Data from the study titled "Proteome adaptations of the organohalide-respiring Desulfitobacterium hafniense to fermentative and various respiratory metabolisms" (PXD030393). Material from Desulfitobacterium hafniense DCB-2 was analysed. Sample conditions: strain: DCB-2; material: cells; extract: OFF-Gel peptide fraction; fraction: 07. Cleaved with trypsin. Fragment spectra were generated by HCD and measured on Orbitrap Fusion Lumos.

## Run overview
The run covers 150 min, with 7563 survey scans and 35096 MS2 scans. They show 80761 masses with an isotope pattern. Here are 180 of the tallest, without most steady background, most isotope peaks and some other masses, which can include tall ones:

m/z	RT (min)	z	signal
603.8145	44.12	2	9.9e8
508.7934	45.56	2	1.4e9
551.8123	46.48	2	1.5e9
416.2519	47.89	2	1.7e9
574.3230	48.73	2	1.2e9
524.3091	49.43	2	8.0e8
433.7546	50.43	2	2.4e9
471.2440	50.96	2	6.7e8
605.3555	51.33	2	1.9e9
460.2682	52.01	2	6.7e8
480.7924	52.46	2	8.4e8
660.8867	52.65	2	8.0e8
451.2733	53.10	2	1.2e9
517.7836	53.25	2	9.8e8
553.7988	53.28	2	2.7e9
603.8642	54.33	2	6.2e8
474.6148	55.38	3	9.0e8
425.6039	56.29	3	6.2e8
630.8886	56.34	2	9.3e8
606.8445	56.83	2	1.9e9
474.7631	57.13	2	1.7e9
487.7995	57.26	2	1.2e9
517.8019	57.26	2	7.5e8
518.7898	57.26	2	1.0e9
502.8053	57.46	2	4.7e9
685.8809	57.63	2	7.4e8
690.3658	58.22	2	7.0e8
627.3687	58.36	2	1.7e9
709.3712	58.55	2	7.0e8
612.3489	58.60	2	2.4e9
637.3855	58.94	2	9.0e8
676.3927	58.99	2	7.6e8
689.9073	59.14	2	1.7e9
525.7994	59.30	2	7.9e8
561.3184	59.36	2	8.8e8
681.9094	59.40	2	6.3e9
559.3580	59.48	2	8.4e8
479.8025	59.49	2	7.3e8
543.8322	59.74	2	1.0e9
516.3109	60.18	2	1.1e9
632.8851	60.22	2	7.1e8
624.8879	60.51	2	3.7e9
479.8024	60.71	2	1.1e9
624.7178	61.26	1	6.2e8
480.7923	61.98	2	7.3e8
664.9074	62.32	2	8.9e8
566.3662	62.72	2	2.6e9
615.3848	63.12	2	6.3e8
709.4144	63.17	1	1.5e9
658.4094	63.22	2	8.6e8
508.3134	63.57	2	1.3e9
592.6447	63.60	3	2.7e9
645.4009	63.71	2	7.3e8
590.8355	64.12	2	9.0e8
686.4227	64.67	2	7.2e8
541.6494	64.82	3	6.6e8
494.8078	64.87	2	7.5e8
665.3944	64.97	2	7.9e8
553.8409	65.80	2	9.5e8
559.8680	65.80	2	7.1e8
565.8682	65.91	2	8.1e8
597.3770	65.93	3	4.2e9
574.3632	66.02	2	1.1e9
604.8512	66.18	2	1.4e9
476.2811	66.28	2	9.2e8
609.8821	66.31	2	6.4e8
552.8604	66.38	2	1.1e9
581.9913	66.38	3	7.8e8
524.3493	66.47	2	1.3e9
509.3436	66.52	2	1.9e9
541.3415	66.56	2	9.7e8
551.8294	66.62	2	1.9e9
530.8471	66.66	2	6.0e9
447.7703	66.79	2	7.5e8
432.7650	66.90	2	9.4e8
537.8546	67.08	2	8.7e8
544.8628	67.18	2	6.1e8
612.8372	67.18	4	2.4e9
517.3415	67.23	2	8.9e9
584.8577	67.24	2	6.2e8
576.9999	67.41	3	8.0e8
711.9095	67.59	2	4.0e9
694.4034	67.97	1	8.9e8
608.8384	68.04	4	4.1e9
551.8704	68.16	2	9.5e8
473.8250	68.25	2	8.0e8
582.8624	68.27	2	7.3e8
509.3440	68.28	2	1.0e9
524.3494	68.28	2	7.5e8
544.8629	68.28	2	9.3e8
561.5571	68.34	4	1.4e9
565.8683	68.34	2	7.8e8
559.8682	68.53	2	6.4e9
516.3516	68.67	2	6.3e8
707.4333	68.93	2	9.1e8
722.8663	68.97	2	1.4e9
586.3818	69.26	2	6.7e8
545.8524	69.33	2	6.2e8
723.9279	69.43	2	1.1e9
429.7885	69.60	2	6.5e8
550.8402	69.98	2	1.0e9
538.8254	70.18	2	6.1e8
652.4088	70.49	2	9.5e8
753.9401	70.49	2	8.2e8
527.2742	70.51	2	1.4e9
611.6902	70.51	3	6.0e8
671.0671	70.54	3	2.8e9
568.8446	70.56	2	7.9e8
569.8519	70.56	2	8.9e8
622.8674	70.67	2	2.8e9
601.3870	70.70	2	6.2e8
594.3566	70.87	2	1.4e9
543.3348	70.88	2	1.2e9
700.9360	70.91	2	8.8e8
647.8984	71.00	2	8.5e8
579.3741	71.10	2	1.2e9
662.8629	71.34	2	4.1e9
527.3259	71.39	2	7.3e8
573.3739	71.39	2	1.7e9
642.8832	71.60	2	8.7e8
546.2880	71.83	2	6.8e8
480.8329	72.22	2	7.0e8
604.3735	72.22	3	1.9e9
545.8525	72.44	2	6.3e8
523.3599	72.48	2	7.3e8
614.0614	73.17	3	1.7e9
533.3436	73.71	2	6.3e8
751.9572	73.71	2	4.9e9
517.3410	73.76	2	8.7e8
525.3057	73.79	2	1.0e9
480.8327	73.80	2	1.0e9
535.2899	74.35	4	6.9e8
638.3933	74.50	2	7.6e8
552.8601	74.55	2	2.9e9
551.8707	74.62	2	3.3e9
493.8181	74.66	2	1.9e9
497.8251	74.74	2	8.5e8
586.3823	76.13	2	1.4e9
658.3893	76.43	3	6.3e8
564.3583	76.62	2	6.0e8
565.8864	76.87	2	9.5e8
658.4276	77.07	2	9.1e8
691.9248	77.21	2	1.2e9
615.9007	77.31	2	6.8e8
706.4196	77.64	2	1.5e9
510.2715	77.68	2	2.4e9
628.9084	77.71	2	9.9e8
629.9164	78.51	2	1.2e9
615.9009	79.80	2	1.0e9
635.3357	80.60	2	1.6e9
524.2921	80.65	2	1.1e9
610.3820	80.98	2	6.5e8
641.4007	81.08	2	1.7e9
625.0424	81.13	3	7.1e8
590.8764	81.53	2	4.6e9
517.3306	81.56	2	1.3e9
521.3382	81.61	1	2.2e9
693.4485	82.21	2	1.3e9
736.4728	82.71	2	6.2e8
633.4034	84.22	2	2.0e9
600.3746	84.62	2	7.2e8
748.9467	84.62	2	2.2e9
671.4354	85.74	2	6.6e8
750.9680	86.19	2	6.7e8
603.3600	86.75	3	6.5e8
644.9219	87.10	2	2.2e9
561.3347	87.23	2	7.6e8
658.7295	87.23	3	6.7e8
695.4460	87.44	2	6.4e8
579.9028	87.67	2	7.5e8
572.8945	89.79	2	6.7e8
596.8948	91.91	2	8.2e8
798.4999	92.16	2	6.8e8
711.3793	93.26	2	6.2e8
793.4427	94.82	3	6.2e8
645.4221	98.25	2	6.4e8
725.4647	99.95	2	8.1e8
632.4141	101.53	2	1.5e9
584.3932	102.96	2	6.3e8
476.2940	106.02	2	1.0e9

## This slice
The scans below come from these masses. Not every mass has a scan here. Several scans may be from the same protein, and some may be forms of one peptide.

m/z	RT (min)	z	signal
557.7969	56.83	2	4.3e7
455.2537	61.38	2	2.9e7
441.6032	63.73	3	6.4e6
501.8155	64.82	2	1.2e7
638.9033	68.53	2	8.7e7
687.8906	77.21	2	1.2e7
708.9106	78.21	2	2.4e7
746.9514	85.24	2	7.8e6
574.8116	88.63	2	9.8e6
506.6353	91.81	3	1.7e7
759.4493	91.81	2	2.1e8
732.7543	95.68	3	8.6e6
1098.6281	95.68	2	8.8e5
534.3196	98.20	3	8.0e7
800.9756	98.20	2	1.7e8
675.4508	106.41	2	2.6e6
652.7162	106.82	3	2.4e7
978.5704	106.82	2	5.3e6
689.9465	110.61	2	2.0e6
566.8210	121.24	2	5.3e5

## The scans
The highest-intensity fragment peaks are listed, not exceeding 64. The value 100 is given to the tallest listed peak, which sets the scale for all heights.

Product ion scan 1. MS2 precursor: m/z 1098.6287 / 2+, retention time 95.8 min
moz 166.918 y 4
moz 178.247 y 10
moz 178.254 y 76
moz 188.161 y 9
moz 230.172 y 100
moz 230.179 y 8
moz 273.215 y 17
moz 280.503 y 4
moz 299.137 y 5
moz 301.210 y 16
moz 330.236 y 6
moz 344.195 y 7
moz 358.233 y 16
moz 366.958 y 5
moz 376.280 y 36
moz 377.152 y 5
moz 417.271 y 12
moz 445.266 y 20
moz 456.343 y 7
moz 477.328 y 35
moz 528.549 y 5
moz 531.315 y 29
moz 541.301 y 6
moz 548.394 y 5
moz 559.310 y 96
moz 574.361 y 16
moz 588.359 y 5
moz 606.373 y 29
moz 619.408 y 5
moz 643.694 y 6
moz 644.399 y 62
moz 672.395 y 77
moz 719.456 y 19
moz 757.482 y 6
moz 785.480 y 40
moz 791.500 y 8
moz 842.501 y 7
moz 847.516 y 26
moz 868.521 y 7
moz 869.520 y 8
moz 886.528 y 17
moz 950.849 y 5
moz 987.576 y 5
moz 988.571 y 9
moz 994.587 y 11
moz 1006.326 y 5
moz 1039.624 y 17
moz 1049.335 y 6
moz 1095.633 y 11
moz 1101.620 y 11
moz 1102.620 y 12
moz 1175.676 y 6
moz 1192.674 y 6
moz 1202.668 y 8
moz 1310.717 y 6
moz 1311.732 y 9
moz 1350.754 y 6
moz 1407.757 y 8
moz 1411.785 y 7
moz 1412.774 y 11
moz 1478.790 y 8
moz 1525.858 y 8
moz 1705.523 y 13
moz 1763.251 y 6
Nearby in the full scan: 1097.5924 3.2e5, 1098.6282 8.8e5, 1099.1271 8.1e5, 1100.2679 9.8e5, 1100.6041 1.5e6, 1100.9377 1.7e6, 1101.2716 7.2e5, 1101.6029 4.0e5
Possible peptides:
#1 [+229.1629]-AGSNIITTNTFGAIETK[+229.1629] (0.99)
Annotation:
ion	m/z
tag ion	230.172
a1	273.215
b1	301.210
a2	330.236
b2	358.233
y1	376.280
a3	417.271
b3	445.266
y2	477.328
a4	531.315
b4-H2O	541.301
b4	559.310
y3-H2O	588.359
y3	606.373
a5	644.399
b5	672.395
y4	719.456
a6	757.482
b6	785.480
y6	847.516
b7-H2O	868.521
b7-H2O M+1	869.520
b7	886.528
b8	987.576
y7	994.587
y8	1095.633
b9	1101.620
b9 M+1	1102.620
b10	1202.668
y10	1310.717
y10 M+1	1311.732
y11	1411.785

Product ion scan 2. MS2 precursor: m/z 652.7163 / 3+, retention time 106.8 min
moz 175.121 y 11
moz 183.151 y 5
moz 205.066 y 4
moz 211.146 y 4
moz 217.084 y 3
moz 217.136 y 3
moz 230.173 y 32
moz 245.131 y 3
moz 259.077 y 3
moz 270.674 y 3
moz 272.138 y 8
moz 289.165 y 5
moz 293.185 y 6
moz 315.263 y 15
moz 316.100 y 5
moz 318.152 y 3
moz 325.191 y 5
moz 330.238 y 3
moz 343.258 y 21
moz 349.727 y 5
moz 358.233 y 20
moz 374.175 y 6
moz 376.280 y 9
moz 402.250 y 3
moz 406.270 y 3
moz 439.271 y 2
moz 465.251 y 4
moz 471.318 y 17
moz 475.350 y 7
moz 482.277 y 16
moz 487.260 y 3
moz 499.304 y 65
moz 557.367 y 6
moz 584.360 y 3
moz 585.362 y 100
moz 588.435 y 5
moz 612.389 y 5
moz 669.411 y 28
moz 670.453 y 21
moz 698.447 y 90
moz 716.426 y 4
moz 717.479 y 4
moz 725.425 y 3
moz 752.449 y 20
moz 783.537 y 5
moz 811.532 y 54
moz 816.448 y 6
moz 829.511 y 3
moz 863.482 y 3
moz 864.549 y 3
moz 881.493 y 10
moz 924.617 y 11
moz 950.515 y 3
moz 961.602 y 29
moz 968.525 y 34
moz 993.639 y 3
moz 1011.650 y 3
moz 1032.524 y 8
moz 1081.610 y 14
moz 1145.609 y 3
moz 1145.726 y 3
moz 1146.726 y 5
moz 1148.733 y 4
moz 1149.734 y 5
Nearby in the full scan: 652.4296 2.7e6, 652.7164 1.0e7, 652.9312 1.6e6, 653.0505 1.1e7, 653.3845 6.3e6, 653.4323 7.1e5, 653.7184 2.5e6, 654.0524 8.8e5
Possible peptides:
#1 [+229.1629]-QLNILISEM[+15.9949]GLPLNR (0.99)
Annotation:
ion	m/z
y1	175.121
int LP-CO	183.151
int M[+15.9949]G	205.066
int LP	211.146
int SE	217.084
tag ion	230.173
y2-NH3	272.138
y2	289.165
int M[+15.9949]GL	318.152
int PLN	325.191
a1	330.238
b1	358.233
y3	402.250
b2	471.318
y4-NH3	482.277
y4	499.304
a3	557.367
b3	585.362
y5	612.389
y6	669.411
a4	670.453
b4	698.447
y7-CH4SO	752.449
a5	783.537
b5	811.532
y7	816.448
y8-CH4SO	881.493
b6	924.617
y9-CH4SO	968.525
b7-H2O	993.639
b7	1011.650
y9	1032.524
y10-CH4SO	1081.610
y10	1145.609

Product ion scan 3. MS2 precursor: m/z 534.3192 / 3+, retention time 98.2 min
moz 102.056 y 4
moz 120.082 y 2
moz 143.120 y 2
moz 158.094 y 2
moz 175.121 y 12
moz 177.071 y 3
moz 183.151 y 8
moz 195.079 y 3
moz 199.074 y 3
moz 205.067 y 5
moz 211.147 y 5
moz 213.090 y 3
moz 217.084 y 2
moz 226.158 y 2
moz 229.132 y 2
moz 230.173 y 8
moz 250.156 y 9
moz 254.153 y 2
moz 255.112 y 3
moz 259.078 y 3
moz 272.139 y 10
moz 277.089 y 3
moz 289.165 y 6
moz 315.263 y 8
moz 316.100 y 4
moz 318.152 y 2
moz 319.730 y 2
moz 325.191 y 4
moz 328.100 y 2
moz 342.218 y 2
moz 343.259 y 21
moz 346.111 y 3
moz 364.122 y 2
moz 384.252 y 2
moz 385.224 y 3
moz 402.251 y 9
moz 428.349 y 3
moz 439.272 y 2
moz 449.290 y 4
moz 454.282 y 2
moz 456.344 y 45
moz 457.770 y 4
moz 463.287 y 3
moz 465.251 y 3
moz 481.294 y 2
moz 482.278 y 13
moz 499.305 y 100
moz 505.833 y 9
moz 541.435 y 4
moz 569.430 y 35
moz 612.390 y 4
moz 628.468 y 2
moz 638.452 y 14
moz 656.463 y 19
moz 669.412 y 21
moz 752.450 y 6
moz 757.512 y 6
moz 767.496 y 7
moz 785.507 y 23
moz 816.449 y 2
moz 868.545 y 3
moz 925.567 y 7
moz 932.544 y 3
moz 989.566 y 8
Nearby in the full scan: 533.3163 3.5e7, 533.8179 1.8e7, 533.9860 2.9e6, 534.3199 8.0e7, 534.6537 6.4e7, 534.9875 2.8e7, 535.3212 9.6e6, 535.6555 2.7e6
Relative to scan 2, this peptide measures about 355.19 Da lighter. Recurring here: that scan's y1, y2, y3, y4, y5, y6 and y7. Moved by the same mass: that scan's b4 to 343.259 (b1 here), b5 to 456.344 (b2 here), b6 to 569.430 (b3 here), b7 to 656.463 (b4 here).
Possible peptides:
#1 [+229.1629]-ILISEM[+15.9949]GLPLNR (0.99)
Annotation:
ion	m/z
immonium E	102.056
y1-NH3	158.094
y1	175.121
int M[+15.9949]G-CO	177.071
int LP-CO	183.151
int SE-H2O	199.074
int M[+15.9949]G	205.067
int LP	211.147
int SE	217.084
tag ion	230.173
y4(2+)	250.156
int EM[+15.9949]-H2O	259.078
y2-NH3	272.139
int EM[+15.9949]	277.089
y2	289.165
a1	315.263
int M[+15.9949]GL	318.152
int PLN	325.191
b1	343.259
int SEM[+15.9949]-H2O	346.111
int SEM[+15.9949]	364.122
y3-NH3	385.224
y3	402.251
a2	428.349
b2	456.344
y4-H2O	481.294
y4-NH3	482.278
y4	499.305
a3	541.435
b3	569.430
y5	612.390
a4	628.468
b4-H2O	638.452
b4	656.463
y6	669.412
y7-CH4SO	752.450
a5	757.512
b5-H2O	767.496
b5	785.507
y7	816.449
b6-CH4SO	868.545
b7-CH4SO	925.567
b6	932.544
b7	989.566

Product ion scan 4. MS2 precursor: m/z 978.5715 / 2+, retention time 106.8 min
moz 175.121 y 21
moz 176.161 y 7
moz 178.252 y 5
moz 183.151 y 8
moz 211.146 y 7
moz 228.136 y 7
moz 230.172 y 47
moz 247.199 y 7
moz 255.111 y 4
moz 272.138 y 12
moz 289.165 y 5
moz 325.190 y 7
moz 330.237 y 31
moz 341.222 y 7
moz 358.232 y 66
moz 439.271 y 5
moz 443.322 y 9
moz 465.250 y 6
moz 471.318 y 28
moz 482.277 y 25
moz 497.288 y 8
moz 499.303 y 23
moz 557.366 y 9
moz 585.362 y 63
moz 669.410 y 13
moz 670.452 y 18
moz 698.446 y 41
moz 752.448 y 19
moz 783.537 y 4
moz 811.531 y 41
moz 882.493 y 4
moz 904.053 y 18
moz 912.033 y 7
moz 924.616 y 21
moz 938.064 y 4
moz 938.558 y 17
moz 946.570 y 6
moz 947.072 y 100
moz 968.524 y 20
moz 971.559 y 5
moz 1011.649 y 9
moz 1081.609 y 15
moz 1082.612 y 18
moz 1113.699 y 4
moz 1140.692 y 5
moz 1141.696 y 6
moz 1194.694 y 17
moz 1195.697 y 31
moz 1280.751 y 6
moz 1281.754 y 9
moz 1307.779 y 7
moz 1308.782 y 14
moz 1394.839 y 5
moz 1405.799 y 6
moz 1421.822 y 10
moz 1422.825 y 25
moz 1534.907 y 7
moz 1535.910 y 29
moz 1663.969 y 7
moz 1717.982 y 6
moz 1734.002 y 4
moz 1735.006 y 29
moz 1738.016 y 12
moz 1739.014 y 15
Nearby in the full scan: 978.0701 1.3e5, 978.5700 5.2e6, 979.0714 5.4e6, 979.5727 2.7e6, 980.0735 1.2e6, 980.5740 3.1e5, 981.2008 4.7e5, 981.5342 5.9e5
The same neutral mass as scan 2, at another charge and at about the same time. Shared peaks include scan 2's b4, b5, b6, b7, y1, y2, y4 and y6.
Possible peptides:
#1 [+229.1629]-QLNILISEM[+15.9949]GLPLNR (0.99)
Annotation:
ion	m/z
y1	175.121
int LP-CO	183.151
int LP	211.146
int LN	228.136
tag ion	230.172
y2-NH3	272.138
y2	289.165
int PLN	325.190
a1	330.237
int LNI	341.222
b1	358.232
a2	443.322
b2	471.318
y4-NH3	482.277
y4	499.303
a3	557.366
b3	585.362
y6	669.410
a4	670.452
b4	698.446
y7-CH4SO	752.448
a5	783.537
b5	811.531
b6	924.616
precursor-CH4SO(2+)	946.570
y9-CH4SO	968.524
b7	1011.649
y10-CH4SO	1081.609
y10-CH4SO M+1	1082.612
b8	1140.692
b8 M+1	1141.696
y11-CH4SO	1194.694
b10-CH4SO	1280.751
b10-CH4SO M+1	1281.754
y12-CH4SO	1307.779
y13-CH4SO	1421.822
y14-CH4SO	1534.907

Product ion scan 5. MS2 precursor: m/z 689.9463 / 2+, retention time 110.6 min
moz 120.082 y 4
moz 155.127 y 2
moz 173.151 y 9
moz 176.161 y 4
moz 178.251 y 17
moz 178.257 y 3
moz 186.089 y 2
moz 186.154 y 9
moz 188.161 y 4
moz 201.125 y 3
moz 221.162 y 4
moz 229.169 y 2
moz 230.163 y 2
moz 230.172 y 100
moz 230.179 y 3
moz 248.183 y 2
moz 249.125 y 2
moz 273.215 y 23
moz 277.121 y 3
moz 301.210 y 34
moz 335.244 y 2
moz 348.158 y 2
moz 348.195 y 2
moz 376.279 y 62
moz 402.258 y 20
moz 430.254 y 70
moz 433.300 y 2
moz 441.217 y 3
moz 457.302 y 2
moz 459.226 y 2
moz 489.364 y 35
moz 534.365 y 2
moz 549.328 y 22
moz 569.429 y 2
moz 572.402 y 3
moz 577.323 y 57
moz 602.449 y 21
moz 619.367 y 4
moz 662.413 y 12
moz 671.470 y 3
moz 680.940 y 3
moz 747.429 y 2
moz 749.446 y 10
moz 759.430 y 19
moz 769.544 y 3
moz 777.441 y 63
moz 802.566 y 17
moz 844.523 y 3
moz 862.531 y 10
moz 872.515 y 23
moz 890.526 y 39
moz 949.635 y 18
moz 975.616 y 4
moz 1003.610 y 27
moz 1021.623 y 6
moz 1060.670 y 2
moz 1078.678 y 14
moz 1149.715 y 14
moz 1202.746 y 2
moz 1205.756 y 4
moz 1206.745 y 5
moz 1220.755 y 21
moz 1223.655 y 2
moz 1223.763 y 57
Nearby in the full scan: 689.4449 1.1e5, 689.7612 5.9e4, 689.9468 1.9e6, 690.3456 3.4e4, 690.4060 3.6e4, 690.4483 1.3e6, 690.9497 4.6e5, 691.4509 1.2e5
Possible peptides:
#1 [+229.1629]-AEFLSLIK[+229.1629] (0.99)
Annotation:
ion	m/z
immonium F	120.082
int LS	201.125
tag ion	230.172
int EF-CO	249.125
a1	273.215
int EF	277.121
b1	301.210
int FLS	348.195
y1	376.279
a2	402.258
b2	430.254
y2	489.364
a3	549.328
b3	577.323
y3	602.449
y4-H2O	671.470
precursor-H2O(2+)	680.940
a5	749.446
b5-H2O	759.430
b5	777.441
y5	802.566
a6	862.531
b6-H2O	872.515
b6	890.526
y6	949.635
a7	975.616
b7	1003.610
y7-H2O	1060.670
y7	1078.678

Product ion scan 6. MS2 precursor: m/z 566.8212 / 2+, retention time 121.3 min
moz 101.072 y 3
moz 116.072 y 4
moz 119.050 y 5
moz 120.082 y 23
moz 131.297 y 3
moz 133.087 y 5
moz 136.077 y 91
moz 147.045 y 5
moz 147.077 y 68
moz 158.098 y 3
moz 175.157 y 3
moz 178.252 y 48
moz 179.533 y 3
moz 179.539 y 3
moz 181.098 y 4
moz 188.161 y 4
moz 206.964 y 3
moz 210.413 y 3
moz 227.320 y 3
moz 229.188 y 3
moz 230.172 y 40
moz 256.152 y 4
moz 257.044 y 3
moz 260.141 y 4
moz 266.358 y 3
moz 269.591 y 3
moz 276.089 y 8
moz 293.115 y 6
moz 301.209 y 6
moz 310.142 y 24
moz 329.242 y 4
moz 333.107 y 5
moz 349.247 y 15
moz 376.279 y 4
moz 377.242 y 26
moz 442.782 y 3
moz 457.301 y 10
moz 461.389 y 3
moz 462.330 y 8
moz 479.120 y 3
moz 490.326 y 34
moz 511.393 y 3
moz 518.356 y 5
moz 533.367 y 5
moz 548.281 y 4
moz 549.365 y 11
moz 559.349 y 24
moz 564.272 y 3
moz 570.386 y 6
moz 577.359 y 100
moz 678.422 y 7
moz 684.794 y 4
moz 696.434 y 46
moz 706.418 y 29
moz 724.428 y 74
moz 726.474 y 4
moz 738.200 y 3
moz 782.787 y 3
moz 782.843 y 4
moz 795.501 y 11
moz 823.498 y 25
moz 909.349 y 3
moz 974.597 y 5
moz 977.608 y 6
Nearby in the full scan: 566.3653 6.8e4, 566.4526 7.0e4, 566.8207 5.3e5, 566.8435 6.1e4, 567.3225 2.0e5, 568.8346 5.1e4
Possible peptides:
#1 [+229.1629]-FLSFVYQ (0.98)
Annotation:
ion	m/z
immonium Q	101.072
immonium F	120.082
immonium Y	136.077
y1	147.077
tag ion	230.172
y2-NH3	293.115
y2	310.142
a1	349.247
b1	377.242
a2	462.330
b2	490.326
a3	549.365
b3-H2O	559.349
b3	577.359
a4	696.434
b4-H2O	706.418
b4	724.428
a5	795.501
b5	823.498

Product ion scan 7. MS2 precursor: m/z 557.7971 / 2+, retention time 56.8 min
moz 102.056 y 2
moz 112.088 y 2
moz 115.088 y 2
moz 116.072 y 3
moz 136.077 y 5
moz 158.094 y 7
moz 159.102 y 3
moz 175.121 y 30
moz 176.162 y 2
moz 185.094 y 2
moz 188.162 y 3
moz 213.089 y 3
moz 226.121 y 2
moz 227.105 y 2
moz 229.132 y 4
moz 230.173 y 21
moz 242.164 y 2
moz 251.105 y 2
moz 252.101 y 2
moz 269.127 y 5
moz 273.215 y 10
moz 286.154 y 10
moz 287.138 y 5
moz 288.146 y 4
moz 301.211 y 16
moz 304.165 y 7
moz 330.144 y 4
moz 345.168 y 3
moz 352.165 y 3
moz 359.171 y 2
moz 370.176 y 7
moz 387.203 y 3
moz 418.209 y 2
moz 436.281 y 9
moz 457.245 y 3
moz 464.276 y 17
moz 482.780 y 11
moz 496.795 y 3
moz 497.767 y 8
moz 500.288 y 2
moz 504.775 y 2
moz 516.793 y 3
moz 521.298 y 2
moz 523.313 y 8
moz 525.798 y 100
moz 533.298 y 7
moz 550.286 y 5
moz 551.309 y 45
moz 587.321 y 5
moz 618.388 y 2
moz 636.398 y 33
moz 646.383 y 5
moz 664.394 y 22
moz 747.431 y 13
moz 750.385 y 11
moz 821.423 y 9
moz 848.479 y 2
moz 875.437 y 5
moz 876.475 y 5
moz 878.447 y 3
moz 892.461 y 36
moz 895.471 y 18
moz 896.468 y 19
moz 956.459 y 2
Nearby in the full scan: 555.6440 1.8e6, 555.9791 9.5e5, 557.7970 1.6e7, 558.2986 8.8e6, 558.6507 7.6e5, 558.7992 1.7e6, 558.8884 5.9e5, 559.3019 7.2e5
Possible peptides:
#1 [+229.1629]-AYSIM[+15.9949]ER (0.99)
Annotation:
ion	m/z
immonium E	102.056
immonium R-NH3	112.088
immonium Y	136.077
y1-NH3	158.094
y1	175.121
tag ion	230.173
a1	273.215
y2-H2O	286.154
y2-NH3	287.138
b1	301.211
y2	304.165
y3-CH4SO	387.203
a2	436.281
b2	464.276
y4-CH4SO	500.288
a3	523.313
precursor-CH4SO(2+)	525.798
b3-H2O	533.298
b3	551.309
y5-CH4SO	587.321
a4	636.398
b4-H2O	646.383
b4	664.394
b5-CH4SO	747.431
y6-CH4SO	750.385
b6-CH4SO	876.475

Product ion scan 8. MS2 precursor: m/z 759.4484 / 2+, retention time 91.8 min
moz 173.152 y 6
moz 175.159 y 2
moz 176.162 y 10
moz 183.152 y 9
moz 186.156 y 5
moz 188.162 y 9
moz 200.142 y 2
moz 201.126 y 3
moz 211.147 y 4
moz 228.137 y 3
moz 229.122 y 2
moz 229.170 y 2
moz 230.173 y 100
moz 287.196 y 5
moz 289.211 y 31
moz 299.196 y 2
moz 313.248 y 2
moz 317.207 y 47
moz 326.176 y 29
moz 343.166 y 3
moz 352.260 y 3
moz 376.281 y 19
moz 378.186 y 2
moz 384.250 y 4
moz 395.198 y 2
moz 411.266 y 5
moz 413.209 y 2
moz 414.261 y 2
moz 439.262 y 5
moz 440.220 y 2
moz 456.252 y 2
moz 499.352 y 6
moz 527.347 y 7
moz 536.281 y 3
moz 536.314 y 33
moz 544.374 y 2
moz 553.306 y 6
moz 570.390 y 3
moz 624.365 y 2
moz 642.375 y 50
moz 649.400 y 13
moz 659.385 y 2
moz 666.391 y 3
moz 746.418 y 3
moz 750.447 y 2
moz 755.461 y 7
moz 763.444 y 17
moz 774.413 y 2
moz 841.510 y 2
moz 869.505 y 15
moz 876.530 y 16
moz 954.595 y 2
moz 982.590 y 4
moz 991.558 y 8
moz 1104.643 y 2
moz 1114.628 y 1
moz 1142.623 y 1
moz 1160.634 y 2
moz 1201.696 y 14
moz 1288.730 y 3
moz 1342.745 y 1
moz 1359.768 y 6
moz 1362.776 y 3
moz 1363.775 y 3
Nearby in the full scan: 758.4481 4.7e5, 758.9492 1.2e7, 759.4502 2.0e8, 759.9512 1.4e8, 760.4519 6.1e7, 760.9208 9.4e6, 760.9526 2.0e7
Possible peptides:
#1 [+229.1629]-SPLDINIC[+57.0215]K[+229.1629] (0.99)
Annotation:
ion	m/z
int PL-CO	183.152
int IN-CO	200.142
int LD-CO	201.126
int PL	211.147
int IN	228.137
int LD	229.122
tag ion	230.173
a1	289.211
b1	317.207
int PLD	326.176
int DIN	343.166
y1	376.281
b2	414.261
int PLDI	439.262
int LDIN	456.252
a3	499.352
b3	527.347
y2	536.314
int PLDIN	553.306
b4-H2O	624.365
b4	642.375
y3	649.400
int PLDINI	666.391
y4-NH3	746.418
precursor-H2O(2+)	750.447
b5	755.461
y4	763.444
a6	841.510
b6	869.505
y5	876.530
a7	954.595
b7	982.590
y6	991.558
y7	1104.643
a8	1114.628
b8	1142.623
y8	1201.696

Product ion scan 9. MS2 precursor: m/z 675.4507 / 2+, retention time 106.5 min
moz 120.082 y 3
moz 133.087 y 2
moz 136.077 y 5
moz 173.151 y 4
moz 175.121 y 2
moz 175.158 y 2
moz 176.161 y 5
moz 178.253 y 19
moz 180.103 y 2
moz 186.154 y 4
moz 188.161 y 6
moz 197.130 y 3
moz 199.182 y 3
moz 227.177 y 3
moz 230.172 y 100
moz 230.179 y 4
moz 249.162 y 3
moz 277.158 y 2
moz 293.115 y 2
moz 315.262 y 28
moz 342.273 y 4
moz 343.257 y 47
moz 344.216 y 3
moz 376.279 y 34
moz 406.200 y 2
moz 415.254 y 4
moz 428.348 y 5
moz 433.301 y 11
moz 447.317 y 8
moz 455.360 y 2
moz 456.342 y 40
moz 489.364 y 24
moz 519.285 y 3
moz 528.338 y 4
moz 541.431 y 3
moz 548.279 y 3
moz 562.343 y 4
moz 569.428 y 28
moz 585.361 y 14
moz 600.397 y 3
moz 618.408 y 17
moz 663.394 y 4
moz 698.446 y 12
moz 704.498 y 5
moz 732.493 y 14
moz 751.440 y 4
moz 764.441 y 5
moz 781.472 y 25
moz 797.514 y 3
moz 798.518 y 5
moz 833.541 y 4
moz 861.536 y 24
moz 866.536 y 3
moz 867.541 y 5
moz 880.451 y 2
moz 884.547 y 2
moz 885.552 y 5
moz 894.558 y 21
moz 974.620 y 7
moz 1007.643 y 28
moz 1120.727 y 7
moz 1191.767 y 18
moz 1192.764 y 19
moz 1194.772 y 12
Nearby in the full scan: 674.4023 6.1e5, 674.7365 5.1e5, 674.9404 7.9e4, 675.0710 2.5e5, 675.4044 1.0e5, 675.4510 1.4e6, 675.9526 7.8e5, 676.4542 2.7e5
Possible peptides:
#1 [+229.1629]-ILLYEIK[+229.1629] (0.99)
Annotation:
ion	m/z
immonium Y	136.077
int LL-CO	199.182
int LL	227.177
tag ion	230.172
int LY-CO	249.162
int LY	277.158
int YE	293.115
a1	315.262
b1	343.257
y1	376.279
int LYE	406.200
a2	428.348
b2	456.342
y2	489.364
int LLYE	519.285
a3	541.431
b3	569.428
y3-H2O	600.397
y3	618.408
a4	704.498
b4	732.493
y4-NH3	764.441
y4	781.472
a5	833.541
b5	861.536
y5	894.558
b6	974.620
y6	1007.643

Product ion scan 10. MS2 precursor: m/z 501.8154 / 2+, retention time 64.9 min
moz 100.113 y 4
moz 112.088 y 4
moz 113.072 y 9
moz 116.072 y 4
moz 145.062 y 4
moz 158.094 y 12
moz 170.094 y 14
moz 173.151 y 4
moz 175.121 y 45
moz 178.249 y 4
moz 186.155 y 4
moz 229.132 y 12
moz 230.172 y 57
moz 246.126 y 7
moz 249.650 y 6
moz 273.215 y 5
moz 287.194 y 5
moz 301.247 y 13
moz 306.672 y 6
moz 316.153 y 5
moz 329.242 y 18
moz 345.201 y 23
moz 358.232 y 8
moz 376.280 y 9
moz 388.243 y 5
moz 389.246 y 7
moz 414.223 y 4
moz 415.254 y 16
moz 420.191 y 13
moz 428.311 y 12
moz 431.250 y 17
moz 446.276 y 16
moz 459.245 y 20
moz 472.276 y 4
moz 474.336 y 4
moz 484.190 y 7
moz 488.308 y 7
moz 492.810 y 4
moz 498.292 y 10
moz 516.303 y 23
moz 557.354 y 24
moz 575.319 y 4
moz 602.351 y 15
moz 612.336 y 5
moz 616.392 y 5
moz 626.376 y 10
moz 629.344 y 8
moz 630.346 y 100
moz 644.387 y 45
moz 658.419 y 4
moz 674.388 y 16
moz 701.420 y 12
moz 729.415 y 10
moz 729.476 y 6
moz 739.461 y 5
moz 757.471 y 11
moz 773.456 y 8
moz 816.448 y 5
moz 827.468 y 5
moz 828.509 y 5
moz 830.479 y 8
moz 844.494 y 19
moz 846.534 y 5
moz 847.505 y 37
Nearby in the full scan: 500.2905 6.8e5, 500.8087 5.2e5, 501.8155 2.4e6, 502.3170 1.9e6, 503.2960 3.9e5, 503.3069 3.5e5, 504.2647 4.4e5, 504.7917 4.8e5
Possible peptides:
#1 [+229.1629]-VVESIAR (0.99)
Annotation:
ion	m/z
immonium R-NH3	112.088
y1-NH3	158.094
y1	175.121
y2-NH3	229.132
tag ion	230.172
a1	301.247
int VES	316.153
b1	329.242
b2	428.311
y4	446.276
precursor-H2O(2+)	492.810
b3	557.354
y5	575.319
a4	616.392
b4-H2O	626.376
b4	644.387
y6	674.388
a5	729.476
b5-H2O	739.461
b5	757.471
b6	828.509

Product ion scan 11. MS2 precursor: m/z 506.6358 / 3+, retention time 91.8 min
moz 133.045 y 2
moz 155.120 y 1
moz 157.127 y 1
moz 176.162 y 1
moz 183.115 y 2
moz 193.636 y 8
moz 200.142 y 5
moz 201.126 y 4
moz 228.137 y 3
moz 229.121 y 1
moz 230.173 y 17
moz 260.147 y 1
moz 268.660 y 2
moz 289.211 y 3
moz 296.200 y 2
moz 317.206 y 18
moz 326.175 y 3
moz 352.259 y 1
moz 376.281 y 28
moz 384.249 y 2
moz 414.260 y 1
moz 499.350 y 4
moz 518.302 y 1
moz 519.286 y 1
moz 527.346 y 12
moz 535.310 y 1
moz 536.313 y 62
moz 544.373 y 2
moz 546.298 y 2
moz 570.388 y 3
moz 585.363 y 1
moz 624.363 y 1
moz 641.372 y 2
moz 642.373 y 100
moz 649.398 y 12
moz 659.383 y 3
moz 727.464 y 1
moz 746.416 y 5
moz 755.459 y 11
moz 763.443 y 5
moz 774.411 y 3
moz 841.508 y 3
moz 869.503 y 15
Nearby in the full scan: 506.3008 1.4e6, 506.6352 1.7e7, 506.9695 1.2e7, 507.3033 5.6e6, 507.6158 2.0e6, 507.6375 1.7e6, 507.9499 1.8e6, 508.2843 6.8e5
Same neutral mass as scan 8, in a different charge state and at about the same time. The peaks in common include that scan's b3, b4, b5, b6, y1, y2, y3 and y4.
Possible peptides:
#1 [+229.1629]-SPLDINIC[+57.0215]K[+229.1629] (0.99)
Annotation:
ion	m/z
immonium C(cam)	133.045
int IN-CO	200.142
int LD-CO	201.126
int IN	228.137
int LD	229.121
tag ion	230.173
y2-NH3(2+)	260.147
y2(2+)	268.660
a1	289.211
b1	317.206
int PLD	326.175
y1	376.281
b2	414.260
a3	499.350
y2-H2O	518.302
y2-NH3	519.286
b3	527.346
y2	536.313
b4-H2O	624.363
b4	642.373
y3	649.398
a5	727.464
y4-NH3	746.416
b5	755.459
y4	763.443
a6	841.508
b6	869.503

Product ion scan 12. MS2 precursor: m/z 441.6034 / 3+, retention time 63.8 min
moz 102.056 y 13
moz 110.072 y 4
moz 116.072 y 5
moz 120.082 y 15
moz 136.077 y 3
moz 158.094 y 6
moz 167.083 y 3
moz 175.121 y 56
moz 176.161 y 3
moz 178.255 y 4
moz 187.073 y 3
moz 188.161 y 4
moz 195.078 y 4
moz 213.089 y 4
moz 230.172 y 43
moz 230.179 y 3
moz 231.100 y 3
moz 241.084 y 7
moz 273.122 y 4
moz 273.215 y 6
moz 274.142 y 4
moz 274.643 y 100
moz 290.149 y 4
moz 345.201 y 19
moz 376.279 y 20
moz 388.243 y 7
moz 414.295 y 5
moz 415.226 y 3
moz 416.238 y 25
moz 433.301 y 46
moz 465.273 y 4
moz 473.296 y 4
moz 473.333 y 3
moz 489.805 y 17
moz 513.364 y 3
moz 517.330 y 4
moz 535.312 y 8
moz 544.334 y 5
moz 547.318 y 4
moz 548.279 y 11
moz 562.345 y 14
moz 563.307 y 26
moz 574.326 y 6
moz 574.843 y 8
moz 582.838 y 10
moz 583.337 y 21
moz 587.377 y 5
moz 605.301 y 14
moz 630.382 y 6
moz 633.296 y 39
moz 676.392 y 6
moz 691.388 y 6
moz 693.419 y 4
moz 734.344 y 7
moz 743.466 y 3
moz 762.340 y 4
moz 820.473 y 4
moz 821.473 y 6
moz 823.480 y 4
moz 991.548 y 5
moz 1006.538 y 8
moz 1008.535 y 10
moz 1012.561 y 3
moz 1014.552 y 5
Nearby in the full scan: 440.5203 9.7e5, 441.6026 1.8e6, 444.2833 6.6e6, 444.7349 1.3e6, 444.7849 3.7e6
Possible peptides:
#1 [+229.1629]-DAFIK[+229.1629]DR (0.99)
Annotation:
ion	m/z
immonium F	120.082
y1-NH3	158.094
y1	175.121
tag ion	230.172
y2-NH3	273.122
y2	290.149
b1	345.201
a2	388.243
b2	416.238
y6(2+)	489.805
b5(2+)	517.330
a3	535.312
b3	563.307
b6(2+)	574.843
y3-NH3	630.382
b4	676.392
y4-NH3	743.466

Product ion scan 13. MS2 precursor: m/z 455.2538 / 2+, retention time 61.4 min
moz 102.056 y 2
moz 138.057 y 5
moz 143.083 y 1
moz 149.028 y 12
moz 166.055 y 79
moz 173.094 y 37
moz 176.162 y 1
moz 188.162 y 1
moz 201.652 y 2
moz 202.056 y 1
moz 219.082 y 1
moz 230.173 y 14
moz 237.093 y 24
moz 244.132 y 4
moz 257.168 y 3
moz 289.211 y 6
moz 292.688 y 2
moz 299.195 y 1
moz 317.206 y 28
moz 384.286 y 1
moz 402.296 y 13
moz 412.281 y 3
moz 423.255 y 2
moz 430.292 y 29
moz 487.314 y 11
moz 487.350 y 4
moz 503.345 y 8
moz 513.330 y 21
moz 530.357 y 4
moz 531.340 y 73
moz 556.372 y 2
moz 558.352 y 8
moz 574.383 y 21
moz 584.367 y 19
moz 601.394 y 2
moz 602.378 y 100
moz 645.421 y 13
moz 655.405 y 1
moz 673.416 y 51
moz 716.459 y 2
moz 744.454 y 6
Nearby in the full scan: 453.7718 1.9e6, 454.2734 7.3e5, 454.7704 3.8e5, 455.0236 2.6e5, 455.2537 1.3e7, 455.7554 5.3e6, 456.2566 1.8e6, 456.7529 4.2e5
Possible peptides:
#1 [+229.1629]-SITAAAM[+15.9949] (0.99)
Annotation:
ion	m/z
y1-CH4SO	102.056
int AA	143.083
y1	166.055
y2-CH4SO	173.094
y2-H2O	219.082
tag ion	230.173
y2	237.093
y3-CH4SO	244.132
a1	289.211
b1	317.206
a2	402.296
b2-H2O	412.281
precursor-CH4SO(2+)	423.255
b2	430.292
a3	503.345
b3-H2O	513.330
b3	531.340
a4	574.383
b4-H2O	584.367
b4	602.378
a5	645.421
b5-H2O	655.405
b5	673.416
a6	716.459
b6	744.454

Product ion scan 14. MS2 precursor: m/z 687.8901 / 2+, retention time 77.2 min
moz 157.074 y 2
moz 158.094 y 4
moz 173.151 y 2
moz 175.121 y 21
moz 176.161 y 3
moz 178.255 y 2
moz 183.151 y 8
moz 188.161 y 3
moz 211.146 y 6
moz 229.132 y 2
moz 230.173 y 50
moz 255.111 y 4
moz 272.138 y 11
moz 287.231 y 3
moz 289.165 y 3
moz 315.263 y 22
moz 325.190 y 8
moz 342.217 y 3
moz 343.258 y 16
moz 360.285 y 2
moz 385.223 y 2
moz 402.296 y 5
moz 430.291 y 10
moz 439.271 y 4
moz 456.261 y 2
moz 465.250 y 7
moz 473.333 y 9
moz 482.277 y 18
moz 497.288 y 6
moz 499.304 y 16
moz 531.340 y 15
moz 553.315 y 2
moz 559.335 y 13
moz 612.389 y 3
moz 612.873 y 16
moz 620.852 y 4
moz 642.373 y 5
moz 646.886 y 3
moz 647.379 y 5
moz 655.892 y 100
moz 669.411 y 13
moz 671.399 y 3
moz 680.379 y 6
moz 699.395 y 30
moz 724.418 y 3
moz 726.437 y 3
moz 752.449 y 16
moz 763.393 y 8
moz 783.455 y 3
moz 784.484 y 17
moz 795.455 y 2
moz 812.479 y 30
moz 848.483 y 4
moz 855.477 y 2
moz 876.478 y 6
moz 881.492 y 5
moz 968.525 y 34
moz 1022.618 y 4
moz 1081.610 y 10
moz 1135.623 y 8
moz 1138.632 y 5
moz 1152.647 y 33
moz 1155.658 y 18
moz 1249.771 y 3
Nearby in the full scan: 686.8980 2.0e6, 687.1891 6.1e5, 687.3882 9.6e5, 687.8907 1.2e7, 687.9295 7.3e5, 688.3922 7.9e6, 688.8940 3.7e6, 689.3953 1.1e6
Compared with scan 3, this peptide measures about 226.17 Da lighter. Recurring here: scan 3's b1, y1, y2, y4, y5 and y6. Shifted by that mass: scan 3's b4 to 430.291 (b2 here), b5 to 559.335 (b3 here), b7 to 763.393 (b5 here).
Possible peptides:
#1 [+229.1629]-ISEM[+15.9949]GLPLNR (0.99)
Annotation:
ion	m/z
y1-NH3	158.094
y1	175.121
tag ion	230.173
y2-NH3	272.138
y2	289.165
a1	315.263
int PLN	325.190
b1	343.258
y3-NH3	385.223
a2	402.296
b2	430.291
y4-NH3	482.277
y4	499.304
a3	531.340
b3	559.335
y5	612.389
b4-CH4SO	642.373
precursor-CH4SO(2+)	655.892
y6	669.411
b5-CH4SO	699.395
y7-CH4SO	752.449
b5	763.393
b6-CH4SO	812.479
a6	848.483
b6	876.478
y8-CH4SO	881.492
y9-CH4SO	968.525
b8-CH4SO	1022.618

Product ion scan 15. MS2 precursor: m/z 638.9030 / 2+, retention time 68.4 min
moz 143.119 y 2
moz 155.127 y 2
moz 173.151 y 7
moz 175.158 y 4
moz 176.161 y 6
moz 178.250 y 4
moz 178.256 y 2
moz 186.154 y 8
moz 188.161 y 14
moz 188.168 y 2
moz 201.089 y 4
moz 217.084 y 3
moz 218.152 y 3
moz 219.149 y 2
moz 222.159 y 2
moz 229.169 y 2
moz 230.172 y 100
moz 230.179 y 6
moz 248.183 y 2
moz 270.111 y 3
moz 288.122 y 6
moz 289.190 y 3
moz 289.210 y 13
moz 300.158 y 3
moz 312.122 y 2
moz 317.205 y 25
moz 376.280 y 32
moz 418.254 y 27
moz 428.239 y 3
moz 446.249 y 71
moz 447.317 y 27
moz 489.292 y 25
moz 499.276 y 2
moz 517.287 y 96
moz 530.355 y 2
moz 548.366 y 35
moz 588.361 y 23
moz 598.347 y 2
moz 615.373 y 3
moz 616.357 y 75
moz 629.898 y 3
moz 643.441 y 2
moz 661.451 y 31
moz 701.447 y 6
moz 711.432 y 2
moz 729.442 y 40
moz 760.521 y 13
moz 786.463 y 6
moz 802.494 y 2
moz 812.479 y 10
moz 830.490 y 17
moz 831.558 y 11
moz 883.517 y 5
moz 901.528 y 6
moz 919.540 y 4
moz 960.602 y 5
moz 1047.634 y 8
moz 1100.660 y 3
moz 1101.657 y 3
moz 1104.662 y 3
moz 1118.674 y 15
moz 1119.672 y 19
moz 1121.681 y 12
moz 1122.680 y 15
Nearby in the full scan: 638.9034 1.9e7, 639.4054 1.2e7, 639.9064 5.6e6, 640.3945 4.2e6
Possible peptides:
#1 [+229.1629]-SEAVLTAK[+229.1629] (0.99)
Annotation:
ion	m/z
int EA	201.089
tag ion	230.172
a1	289.210
int EAV	300.158
b1	317.205
y1	376.280
a2	418.254
b2-H2O	428.239
b2	446.249
y2	447.317
a3	489.292
b3-H2O	499.276
b3	517.287
y3-H2O	530.355
y3	548.366
a4	588.361
b4-H2O	598.347
b4	616.357
precursor-H2O(2+)	629.898
y4-H2O	643.441
y4	661.451
a5	701.447
b5-H2O	711.432
b5	729.442
y5	760.521
a6	802.494
b6-H2O	812.479
b6	830.490
y6	831.558
b7-H2O	883.517
b7	901.528
y7	960.602

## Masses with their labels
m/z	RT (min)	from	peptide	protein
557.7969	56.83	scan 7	[+229.1629]-AYSIM[+15.9949]ER	CO dehydrogenase/acetyl-CoA synthase delta subunit, TIM barrel (B8FX98)
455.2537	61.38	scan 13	[+229.1629]-SITAAAM[+15.9949]	CO dehydrogenase/acetyl-CoA synthase delta subunit, TIM barrel (B8FX98)
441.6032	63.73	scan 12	[+229.1629]-DAFIK[+229.1629]DR	Flagellar protein FliL (B8FTR0)
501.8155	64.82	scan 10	[+229.1629]-VVESIAR	folE
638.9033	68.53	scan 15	[+229.1629]-SEAVLTAK[+229.1629]	Flagellar protein FliL (B8FTR0)
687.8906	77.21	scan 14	[+229.1629]-ISEM[+15.9949]GLPLNR	CO dehydrogenase/acetyl-CoA synthase delta subunit, TIM barrel (B8FX98)
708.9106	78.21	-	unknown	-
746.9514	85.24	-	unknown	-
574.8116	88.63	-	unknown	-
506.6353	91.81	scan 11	[+229.1629]-SPLDINIC[+57.0215]K[+229.1629]	CO dehydrogenase/acetyl-CoA synthase delta subunit, TIM barrel (B8FX98)
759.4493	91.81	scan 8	[+229.1629]-SPLDINIC[+57.0215]K[+229.1629]	CO dehydrogenase/acetyl-CoA synthase delta subunit, TIM barrel (B8FX98)
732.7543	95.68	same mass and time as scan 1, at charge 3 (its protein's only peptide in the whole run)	[+229.1629]-AGSNIITTNTFGAIETK[+229.1629]	Homocysteine S-methyltransferase (B8FX16) (rests on one peptide)
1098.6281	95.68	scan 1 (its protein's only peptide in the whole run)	[+229.1629]-AGSNIITTNTFGAIETK[+229.1629]	Homocysteine S-methyltransferase (B8FX16) (rests on one peptide)
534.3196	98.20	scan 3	[+229.1629]-ILISEM[+15.9949]GLPLNR	CO dehydrogenase/acetyl-CoA synthase delta subunit, TIM barrel (B8FX98)
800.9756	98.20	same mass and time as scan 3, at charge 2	[+229.1629]-ILISEM[+15.9949]GLPLNR	CO dehydrogenase/acetyl-CoA synthase delta subunit, TIM barrel (B8FX98)
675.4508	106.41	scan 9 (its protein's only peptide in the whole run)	[+229.1629]-ILLYEIK[+229.1629]	AAA ATPase (B8FRF3) (rests on one peptide)
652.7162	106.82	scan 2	[+229.1629]-QLNILISEM[+15.9949]GLPLNR	CO dehydrogenase/acetyl-CoA synthase delta subunit, TIM barrel (B8FX98)
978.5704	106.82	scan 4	[+229.1629]-QLNILISEM[+15.9949]GLPLNR	CO dehydrogenase/acetyl-CoA synthase delta subunit, TIM barrel (B8FX98)
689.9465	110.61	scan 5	[+229.1629]-AEFLSLIK[+229.1629]	folE
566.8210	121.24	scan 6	[+229.1629]-FLSFVYQ	Flagellar protein FliL (B8FTR0)

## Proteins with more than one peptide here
- Scans 2, 3, 4, 7, 8, 11, 13 and 14: 6 peptides of CO dehydrogenase/acetyl-CoA synthase delta subunit, TIM barrel (Dhaf_2793, B8FX98). These scans cover residues 171-177, 187-210 and 227-233 of its 322 residues.
- Scans 5 and 10: 2 peptides of GTP cyclohydrolase 1 (folE, B8FUX4). These scans cover residues 109-115 and 180-187 of its 188 residues.
- Scans 6, 12 and 15: 3 peptides of Flagellar protein FliL (Dhaf_4144, B8FTR0). These scans cover residues 80-94 and 136-142 of its 142 residues.